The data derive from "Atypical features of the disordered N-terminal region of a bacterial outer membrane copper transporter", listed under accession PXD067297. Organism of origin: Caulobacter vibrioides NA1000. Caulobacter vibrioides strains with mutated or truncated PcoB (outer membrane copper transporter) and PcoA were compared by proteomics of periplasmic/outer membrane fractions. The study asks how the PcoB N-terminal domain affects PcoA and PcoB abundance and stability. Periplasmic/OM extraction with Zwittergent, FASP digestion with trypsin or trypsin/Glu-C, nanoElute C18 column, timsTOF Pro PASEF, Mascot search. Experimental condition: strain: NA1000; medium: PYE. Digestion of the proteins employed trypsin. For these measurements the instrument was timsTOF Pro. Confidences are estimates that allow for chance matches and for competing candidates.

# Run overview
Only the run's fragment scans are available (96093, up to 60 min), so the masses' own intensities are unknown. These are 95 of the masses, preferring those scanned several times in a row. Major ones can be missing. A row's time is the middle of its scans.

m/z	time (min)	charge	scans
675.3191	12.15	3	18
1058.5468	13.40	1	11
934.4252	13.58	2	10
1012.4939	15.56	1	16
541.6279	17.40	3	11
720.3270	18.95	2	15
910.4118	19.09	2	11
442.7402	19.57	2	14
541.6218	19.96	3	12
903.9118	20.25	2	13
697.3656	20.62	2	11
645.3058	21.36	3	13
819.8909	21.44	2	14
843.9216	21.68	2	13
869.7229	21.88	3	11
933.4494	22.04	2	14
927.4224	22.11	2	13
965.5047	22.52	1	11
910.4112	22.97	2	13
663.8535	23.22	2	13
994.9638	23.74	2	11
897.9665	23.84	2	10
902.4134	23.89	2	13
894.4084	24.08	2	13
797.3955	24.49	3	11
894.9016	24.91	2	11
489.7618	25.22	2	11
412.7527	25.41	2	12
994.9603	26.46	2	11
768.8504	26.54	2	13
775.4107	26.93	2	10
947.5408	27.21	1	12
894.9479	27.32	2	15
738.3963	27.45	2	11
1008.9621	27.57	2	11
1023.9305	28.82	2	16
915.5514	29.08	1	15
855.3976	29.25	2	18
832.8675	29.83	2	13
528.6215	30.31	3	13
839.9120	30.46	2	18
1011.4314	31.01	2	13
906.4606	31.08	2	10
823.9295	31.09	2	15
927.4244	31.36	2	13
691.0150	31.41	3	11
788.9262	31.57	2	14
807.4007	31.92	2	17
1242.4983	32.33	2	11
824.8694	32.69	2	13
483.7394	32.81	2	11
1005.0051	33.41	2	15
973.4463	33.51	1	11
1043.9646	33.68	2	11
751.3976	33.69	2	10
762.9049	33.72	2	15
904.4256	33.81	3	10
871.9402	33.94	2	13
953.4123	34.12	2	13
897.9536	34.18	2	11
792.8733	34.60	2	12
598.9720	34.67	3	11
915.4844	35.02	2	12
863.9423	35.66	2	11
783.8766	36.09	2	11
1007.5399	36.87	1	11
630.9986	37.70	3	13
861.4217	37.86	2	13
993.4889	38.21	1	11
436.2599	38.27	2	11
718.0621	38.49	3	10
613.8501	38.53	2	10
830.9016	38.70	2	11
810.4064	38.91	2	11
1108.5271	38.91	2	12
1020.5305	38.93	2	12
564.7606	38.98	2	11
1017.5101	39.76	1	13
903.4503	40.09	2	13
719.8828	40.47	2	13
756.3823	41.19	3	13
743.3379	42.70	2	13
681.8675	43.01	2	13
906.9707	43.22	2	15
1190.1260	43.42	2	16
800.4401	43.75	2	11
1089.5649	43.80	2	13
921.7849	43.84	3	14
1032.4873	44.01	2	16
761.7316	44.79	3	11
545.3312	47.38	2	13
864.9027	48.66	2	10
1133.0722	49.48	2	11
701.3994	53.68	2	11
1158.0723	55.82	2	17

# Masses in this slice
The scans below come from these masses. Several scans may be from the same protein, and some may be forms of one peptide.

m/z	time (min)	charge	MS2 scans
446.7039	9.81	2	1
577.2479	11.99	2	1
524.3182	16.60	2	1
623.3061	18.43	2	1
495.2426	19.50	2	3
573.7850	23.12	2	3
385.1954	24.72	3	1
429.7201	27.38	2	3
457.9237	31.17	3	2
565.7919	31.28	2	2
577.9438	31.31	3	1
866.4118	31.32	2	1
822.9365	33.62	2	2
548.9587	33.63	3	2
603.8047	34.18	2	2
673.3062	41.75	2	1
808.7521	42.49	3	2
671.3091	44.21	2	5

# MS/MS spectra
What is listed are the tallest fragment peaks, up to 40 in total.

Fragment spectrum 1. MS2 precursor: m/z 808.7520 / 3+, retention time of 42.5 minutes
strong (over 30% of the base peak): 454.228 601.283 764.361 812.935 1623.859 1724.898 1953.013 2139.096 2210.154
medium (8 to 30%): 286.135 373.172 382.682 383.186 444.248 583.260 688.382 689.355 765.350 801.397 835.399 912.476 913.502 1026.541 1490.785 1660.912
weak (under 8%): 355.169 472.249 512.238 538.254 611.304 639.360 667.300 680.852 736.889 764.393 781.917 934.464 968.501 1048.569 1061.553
Ion assignments: 538.254: y4, 667.300: y5 +E, 764.361: y6 +P, 382.682: y6(2+), 835.399: y7 +A, 934.464: y8 +V, 1623.859: y14, 1724.898: y15 +T, 912.476: y16(2+) +V, 1953.013: y17 +E, 1026.541: y18(2+) +V, 2139.096: y19 +S, 2210.154: y20 +A, 286.135: b3 +DVA, 373.172: b4 +S, 472.249: b5 +V, 601.283: b6 +E, 801.397: b8 +VT, 689.355: b13(2+), 1490.785: b14 +L, 1660.912: b16 +VA, 968.501: y17-17(2+), 1061.553: y19-17(2+), 454.228: b5-18, 680.852: b13-17(2+), 736.889: b14-18(2+), 444.248: a5
Candidate peptides: {"DVASVEVTPQHLTLVAPEAYER": "99%"}
From: Dihydroorotase (CCNA_00392, A0A0H3C5S1)

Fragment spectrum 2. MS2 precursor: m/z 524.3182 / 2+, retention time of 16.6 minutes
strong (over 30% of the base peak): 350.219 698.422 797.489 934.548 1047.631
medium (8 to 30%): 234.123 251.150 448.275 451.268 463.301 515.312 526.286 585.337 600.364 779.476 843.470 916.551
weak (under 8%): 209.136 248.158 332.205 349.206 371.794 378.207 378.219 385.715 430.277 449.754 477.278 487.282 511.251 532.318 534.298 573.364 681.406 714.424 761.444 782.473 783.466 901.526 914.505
Ion assignments: 248.158: y2 +TK, 349.206: y3 +T, 448.275: y4 +V, 585.337: y5 +H, 698.422: y6 +L, 797.489: y7 +V, 934.548: y8 +H, 251.150: b2 +IH, 350.219: b3 +V, 463.301: b4 +L, 600.364: b5 +H, 901.526: b8 +VTT, 451.268: b8(2+), 779.476: y7-18, 916.551: y8-18, 332.205: b3-18, 782.473: b7-18, 515.312: precursor-18(2+), 1047.631: precursor
Candidate peptides: {"IHVLHVTTK": "99%"}
From: Dihydroorotase (CCNA_00392, A0A0H3C5S1)

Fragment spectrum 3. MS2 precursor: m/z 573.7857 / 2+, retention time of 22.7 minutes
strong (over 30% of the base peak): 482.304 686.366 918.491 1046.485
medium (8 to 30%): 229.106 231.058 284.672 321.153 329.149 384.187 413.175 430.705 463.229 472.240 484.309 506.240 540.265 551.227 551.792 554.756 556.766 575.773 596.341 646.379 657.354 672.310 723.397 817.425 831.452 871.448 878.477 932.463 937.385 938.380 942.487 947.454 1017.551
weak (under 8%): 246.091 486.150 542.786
Ion assignments: 482.304: y4, 596.341: y5 +N, 871.448: y7 +QM[Oxidation], 942.487: y8 +A, 551.227: b5, 878.477: y8-64, 463.229: y8-17(2+)
Candidate peptides: {"GFAQM[Oxidation]NPPIR": "90%"}
From: Dihydroorotase (CCNA_00392, A0A0H3C5S1)

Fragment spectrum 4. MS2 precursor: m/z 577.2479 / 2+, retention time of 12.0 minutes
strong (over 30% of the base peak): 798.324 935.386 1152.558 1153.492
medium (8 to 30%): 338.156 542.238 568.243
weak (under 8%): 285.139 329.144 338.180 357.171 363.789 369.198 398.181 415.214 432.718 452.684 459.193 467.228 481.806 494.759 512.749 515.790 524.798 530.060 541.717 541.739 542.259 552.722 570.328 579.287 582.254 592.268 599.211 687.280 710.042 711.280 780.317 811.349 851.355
Ion assignments: 338.180: y2 +YR, 467.228: y3 +E, 582.254: y4 +D, 798.324: y6 +SE, 935.386: y7 +H, 541.739: y8(2+) +F, 687.280: b6, 780.317: y6-18, 459.193: y7-18(2+), 338.156: b3-18, 568.243: precursor-18(2+), 1153.492: precursor
Candidate peptides: {"AFHSEDEYR": "99%"}
From: Dihydroorotase (CCNA_00392, A0A0H3C5S1)

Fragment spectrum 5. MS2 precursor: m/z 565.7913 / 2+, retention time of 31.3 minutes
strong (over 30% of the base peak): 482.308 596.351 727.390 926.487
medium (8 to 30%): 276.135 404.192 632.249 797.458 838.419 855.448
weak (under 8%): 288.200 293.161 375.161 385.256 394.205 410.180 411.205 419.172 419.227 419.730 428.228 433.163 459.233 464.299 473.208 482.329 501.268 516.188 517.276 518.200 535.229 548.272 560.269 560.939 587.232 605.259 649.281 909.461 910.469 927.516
Compared with scan 3, this peptide measures about 15.99 Da lighter. The peaks in common include that scan's y4 and y5. Moved by the same mass: scan 3's b5 to 535.229, y7 to 855.448, y8 to 926.487.
Ion assignments: 288.200: y2 +IR, 385.256: y3 +P, 482.308: y4 +P, 596.351: y5 +N, 727.390: y6 +M, 855.448: y7 +Q, 428.228: y7(2+), 926.487: y8 +A, 276.135: b3 +GFA, 404.192: b4 +Q, 535.229: b5 +M, 649.281: b6 +N, 464.299: y4-18, 838.419: y7-17, 909.461: y8-17, 518.200: b5-17, 632.249: b6-17, 910.469: y8-17 iso1
Candidate peptides: {"GFAQMNPPIR": "99%"}
From: Dihydroorotase (CCNA_00392, A0A0H3C5S1)

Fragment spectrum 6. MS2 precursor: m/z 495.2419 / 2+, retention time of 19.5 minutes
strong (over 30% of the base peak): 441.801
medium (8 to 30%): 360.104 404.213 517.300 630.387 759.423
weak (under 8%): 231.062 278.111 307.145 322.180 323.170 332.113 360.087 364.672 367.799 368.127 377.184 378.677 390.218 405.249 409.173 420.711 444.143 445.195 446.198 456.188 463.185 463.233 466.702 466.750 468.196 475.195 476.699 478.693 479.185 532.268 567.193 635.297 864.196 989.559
Ion assignments: 404.213: y4, 517.300: y5 +I, 630.387: y6 +I, 759.423: y7 +E, 231.062: b2 +DD, 360.104: b3 +E, 332.113: a3
Candidate peptides: {"DDEIIAEGK": "99%"}
From: Dihydroorotase (CCNA_00392, A0A0H3C5S1)

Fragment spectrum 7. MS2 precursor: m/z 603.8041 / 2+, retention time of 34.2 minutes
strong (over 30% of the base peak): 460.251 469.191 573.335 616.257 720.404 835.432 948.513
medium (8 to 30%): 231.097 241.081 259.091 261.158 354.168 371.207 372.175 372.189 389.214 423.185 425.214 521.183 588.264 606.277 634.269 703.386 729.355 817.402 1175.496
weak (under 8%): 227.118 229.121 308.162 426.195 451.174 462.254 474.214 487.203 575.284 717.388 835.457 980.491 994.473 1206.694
Ion assignments: 261.158: y2 +NK, 389.214: y3 +Q, 460.251: y4 +A, 573.335: y5 +L, 720.404: y6 +F, 835.432: y7 +D, 948.513: y8 +I, 259.091: b2 +EE, 372.175: b3 +I, 487.203: b4 +D, 634.269: b5 +F, 372.189: y3-17, 241.081: b2-18, 354.168: b3-18, 469.191: b4-18, 616.257: b5-18, 231.097: a2, 606.277: a5
Candidate peptides: {"EEIDFLAQNK": "99%"}
From: Dihydroorotase (CCNA_00392, A0A0H3C5S1)

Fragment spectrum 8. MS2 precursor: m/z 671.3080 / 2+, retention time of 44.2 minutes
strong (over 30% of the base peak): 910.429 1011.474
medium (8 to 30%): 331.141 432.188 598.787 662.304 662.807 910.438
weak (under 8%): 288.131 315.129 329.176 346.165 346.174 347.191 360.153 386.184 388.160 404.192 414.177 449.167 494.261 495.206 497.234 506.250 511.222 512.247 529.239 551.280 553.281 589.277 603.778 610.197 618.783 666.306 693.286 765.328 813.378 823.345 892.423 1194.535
Ion assignments: 347.191: y3 +EAK, 494.261: y4 +F, 551.280: y5 +G, 666.306: y6 +D, 813.378: y7 +F, 910.429: y8 +P, 1011.474: y9 +T, 506.250: y9(2+), 331.141: b3 +SGW, 432.188: b4 +T, 529.239: b5 +P, 329.176: y3-18, 892.423: y8-18, 497.234: y9-18(2+), 618.783: y11-18(2+), 414.177: b4-18, 511.222: b5-18, 404.192: a4, 662.304: precursor-18(2+), 288.131: WT internal, 346.174: TPF internal, 360.153: PFD internal, 449.167: DGFE internal, 693.286: PFDGFE internal
Candidate peptides: {"SGWTPFDGFEAK": "99%"}
From: Dihydroorotase (CCNA_00392, A0A0H3C5S1)

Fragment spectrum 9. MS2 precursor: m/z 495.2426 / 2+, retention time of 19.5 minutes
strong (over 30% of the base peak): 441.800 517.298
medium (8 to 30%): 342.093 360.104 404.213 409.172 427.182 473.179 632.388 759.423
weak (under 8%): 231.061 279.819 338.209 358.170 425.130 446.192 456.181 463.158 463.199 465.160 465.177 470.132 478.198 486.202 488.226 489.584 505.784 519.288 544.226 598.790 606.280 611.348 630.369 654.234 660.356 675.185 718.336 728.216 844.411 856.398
Same precursor as scan 6 and at about the same time. Recurring here: scan 6's b2, b3, y4, y5 and y7.
Ion assignments: 404.213: y4, 517.298: y5 +I, 759.423: y7 +EI, 231.061: b2 +DD, 360.104: b3 +E, 342.093: b3-18
Candidate peptides: {"DDEIIAEGK": "99%"}
From: Dihydroorotase (CCNA_00392, A0A0H3C5S1)

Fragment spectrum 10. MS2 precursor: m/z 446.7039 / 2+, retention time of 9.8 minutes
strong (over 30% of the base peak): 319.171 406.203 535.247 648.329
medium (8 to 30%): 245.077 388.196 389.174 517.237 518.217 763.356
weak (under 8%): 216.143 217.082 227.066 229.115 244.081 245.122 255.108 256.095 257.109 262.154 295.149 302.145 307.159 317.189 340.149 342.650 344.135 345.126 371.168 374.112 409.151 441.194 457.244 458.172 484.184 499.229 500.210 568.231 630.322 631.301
Ion assignments: 262.154: y2 +SR, 319.171: y3 +G, 406.203: y4 +S, 535.247: y5 +E, 648.329: y6 +L, 763.356: y7 +D, 245.077: b2 +ED, 245.122: y2-17, 302.145: y3-17, 388.196: y4-18, 389.174: y4-17, 517.237: y5-18, 518.217: y5-17, 630.322: y6-18, 631.301: y6-17, 227.066: b2-18, 340.149: b3-18, 217.082: a2, 229.115: DL internal
Candidate peptides: {"EDLESGSR": "99%"}
From: Dihydroorotase (CCNA_00392, A0A0H3C5S1)

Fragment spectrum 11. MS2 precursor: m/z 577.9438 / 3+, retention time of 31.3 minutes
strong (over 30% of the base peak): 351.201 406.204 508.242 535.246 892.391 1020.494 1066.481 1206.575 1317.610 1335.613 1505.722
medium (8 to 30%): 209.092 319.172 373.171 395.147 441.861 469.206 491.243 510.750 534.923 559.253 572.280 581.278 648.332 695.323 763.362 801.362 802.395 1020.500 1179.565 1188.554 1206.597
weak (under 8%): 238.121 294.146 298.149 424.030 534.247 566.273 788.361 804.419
Relative to scan 10, this peptide measures about 839.42 Da heavier. Recurring here: scan 10's y3, y4, y5, y6 and y7.
Ion assignments: 319.172: y3 +GSR, 406.204: y4 +S, 535.246: y5 +E, 648.332: y6 +L, 763.362: y7 +D, 892.391: y8 +E, 1020.494: y9 +K, 510.750: y9(2+), 1206.575: y10 +W, 1335.613: y11 +E, 1505.722: y13 +GL, 1188.554: y10-18, 1317.610: y11-18, 209.092: b2-18, 508.242: b5-18, 1066.481: b9-18, 1179.565: b10-18, 373.171: KED internal, 559.253: WKED internal
Candidate peptides: {"EPGLEWKEDLESGSR": "99%"}
From: Dihydroorotase (CCNA_00392, A0A0H3C5S1)

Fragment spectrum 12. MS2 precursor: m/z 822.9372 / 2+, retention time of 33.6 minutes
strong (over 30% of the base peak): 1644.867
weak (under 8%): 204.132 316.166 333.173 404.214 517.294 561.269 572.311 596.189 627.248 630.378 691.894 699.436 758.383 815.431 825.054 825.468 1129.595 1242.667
Compared with scan 6, the neutral mass is about 655.39 Da heavier. The peaks in common include that scan's y4, y5 and y6.
Ion assignments: 204.132: y2 +GK, 333.173: y3 +E, 404.214: y4 +A, 517.294: y5 +I, 630.378: y6 +I
Candidate peptides: {"GIVVMRDDEIIAEGK": "90%"}
From: Dihydroorotase (CCNA_00392, A0A0H3C5S1)

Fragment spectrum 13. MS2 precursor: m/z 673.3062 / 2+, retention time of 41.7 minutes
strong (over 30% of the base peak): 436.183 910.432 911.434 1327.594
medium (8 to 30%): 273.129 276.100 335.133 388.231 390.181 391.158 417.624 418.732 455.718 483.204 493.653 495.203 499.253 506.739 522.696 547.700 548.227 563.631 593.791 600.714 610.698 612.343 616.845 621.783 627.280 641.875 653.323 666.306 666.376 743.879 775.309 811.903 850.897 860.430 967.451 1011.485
Ion assignments: 666.306: y6, 910.432: y8 +PF, 455.718: y8(2+), 1011.485: y9 +T, 335.133: b3 +SGW[Trp->Kynurenin], 436.183: b4 +T
Candidate peptides: {"SGW[Trp->Kynurenin]TPFDGFEAK": "40%"}
From: Dihydroorotase (CCNA_00392, A0A0H3C5S1), if the peptide is right

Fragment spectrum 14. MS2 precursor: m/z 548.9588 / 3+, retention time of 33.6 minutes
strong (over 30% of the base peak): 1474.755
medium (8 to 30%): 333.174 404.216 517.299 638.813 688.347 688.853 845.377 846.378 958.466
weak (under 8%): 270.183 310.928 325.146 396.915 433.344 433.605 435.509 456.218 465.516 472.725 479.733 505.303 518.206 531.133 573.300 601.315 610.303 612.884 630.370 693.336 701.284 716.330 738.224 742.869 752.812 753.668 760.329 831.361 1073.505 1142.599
Same neutral mass as scan 12, at another charge and at about the same time. Recurring here: that scan's y3, y4, y5 and y6.
Ion assignments: 333.174: y3 +EGK, 404.216: y4 +A, 517.299: y5 +I, 630.370: y6 +I, 573.300: y10(2+), 638.813: y11(2+) +M, 688.347: y12(2+) +V, 1474.755: y13 +V, 270.183: b3 +GIV, 518.206: MRDD internal, 688.853: y12(2+) iso1
Candidate peptides: {"GIVVMRDDEIIAEGK": "99%"}
From: Dihydroorotase (CCNA_00392, A0A0H3C5S1)

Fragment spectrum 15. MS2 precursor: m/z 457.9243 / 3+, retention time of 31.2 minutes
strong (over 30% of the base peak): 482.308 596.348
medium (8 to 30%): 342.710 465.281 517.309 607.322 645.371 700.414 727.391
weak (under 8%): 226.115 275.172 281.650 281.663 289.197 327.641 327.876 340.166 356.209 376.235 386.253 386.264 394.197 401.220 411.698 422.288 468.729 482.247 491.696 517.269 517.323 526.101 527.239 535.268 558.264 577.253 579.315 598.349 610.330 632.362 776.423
Compared with scan 5, the neutral mass is about 241.18 Da heavier. Shared peaks include scan 5's y4, y5 and y6. Shifted by that mass: that scan's b3 to 517.309 (b5 here), b4 to 645.371 (b6 here), b5 to 776.423 (b7 here).
Ion assignments: 482.308: y4, 596.348: y5 +N, 727.391: y6 +M, 517.309: b5, 645.371: b6 +Q, 776.423: b7 +M, 465.281: y4-17, 579.315: y5-17
Candidate peptides: {"LKGFAQMNPPIR": "90%"}
From: Dihydroorotase (CCNA_00392, A0A0H3C5S1)

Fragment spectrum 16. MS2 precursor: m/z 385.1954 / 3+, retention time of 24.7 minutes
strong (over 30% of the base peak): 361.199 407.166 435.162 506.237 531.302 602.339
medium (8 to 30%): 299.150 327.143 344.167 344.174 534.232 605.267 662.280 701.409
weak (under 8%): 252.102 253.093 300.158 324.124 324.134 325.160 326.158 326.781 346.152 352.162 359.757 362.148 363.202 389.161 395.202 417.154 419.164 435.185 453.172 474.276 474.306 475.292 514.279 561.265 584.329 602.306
Ion assignments: 361.199: y2 +WR, 474.276: y3 +I, 531.302: y4 +G, 602.339: y5 +A, 701.409: y6 +V, 453.172: b4, 344.174: y2-17, 514.279: y4-17, 435.162: b4-18, 534.232: b5-18, 605.267: b6-18, 253.093: DH internal, 352.162: DHV internal
Candidate peptides: {"EADHVAGIWR": "99%"}
From: Dihydroorotase (CCNA_00392, A0A0H3C5S1)

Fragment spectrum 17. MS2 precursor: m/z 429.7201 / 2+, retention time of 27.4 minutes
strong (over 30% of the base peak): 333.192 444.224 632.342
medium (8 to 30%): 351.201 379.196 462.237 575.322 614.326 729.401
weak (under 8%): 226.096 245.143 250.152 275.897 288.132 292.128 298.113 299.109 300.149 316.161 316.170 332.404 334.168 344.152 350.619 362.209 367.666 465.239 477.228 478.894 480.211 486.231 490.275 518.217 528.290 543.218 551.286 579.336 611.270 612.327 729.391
Compared with scan 11, the neutral mass is about 873.38 Da lighter. Moved by the same mass: that scan's y10 to 333.192 (y2 here), y11 to 462.237 (y3 here), y13 to 632.342 (y5 here).
Ion assignments: 333.192: y2 +WK, 462.237: y3 +E, 575.322: y4 +L, 632.342: y5 +G, 729.391: y6 +P, 316.161: y2-17, 444.224: y3-18, 614.326: y5-18, 379.196: b4-18
Candidate peptides: {"EPGLEWK": "99%"}
From: Dihydroorotase (CCNA_00392, A0A0H3C5S1)

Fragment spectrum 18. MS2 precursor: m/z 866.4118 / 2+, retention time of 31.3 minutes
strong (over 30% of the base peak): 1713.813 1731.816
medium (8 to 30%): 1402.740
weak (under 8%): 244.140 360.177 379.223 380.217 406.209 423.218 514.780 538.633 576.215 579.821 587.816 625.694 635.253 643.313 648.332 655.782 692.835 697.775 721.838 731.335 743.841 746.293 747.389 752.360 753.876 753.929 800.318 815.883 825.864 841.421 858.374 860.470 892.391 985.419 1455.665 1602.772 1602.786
The same neutral mass as scan 11, at another charge and at about the same time. The peaks in common include that scan's y4, y6 and y8.
Ion assignments: 406.209: y4, 648.332: y6 +LE, 892.391: y8 +ED, 1602.772: y14, 244.140: y2-18, 1731.816: precursor
Candidate peptides: {"EPGLEWKEDLESGSR": "90%"}
From: Dihydroorotase (CCNA_00392, A0A0H3C5S1)

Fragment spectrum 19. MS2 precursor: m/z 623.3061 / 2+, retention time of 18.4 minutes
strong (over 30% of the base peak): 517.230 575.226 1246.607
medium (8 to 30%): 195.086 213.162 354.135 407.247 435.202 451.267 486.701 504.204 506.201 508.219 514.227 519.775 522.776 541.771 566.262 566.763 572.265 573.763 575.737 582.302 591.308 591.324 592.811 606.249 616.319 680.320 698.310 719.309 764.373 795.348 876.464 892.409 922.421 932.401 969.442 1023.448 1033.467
Ion assignments: 680.320: y5, 795.348: y6 +D, 932.401: y7 +H, 1033.467: y8 +T, 517.230: y8(2+), 573.763: y9(2+) +I, 213.162: b2 +VI, 451.267: b4 +TH, 616.319: y5-64, 508.219: y8-18(2+), 541.771: y9-64(2+), 591.308: precursor-64(2+)
Candidate peptides: {"VITHDWM[Oxidation]ATR": "99%"}
From: Dihydroorotase (CCNA_00392, A0A0H3C5S1)

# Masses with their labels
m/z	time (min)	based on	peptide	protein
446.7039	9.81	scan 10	EDLESGSR	Dihydroorotase (A0A0H3C5S1)
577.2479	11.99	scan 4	AFHSEDEYR	Dihydroorotase (A0A0H3C5S1)
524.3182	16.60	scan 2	IHVLHVTTK	Dihydroorotase (A0A0H3C5S1)
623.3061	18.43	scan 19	VITHDWM[Oxidation]ATR	Dihydroorotase (A0A0H3C5S1)
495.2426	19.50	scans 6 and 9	DDEIIAEGK	Dihydroorotase (A0A0H3C5S1)
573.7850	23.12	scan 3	GFAQM[Oxidation]NPPIR	Dihydroorotase (A0A0H3C5S1)
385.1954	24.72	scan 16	EADHVAGIWR	Dihydroorotase (A0A0H3C5S1)
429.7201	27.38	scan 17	EPGLEWK	Dihydroorotase (A0A0H3C5S1)
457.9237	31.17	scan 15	LKGFAQMNPPIR	Dihydroorotase (A0A0H3C5S1)
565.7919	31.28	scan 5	GFAQMNPPIR	Dihydroorotase (A0A0H3C5S1)
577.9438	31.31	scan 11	EPGLEWKEDLESGSR	Dihydroorotase (A0A0H3C5S1)
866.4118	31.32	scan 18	EPGLEWKEDLESGSR	Dihydroorotase (A0A0H3C5S1)
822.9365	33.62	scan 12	GIVVMRDDEIIAEGK	Dihydroorotase (A0A0H3C5S1)
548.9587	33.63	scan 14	GIVVMRDDEIIAEGK	Dihydroorotase (A0A0H3C5S1)
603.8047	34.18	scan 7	EEIDFLAQNK	Dihydroorotase (A0A0H3C5S1)
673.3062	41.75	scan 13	SGW[Trp->Kynurenin]TPFDGFEAK (only a guess)	Dihydroorotase (A0A0H3C5S1), if the peptide is right
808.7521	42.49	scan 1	DVASVEVTPQHLTLVAPEAYER	Dihydroorotase (A0A0H3C5S1)
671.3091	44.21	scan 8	SGWTPFDGFEAK	Dihydroorotase (A0A0H3C5S1)

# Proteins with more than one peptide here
- Scans 1, 2, 3, 4, 5, 6, 7, 8, 9, 10, 11, 12, 14, 15, 16, 17, 18 and 19: 14 peptides of Dihydroorotase (CCNA_00392, A0A0H3C5S1). These scans cover residues 67-81, 179-187, 230-292, 387-408 and 418-432 of its 444 residues. Scan 13 may belong here too.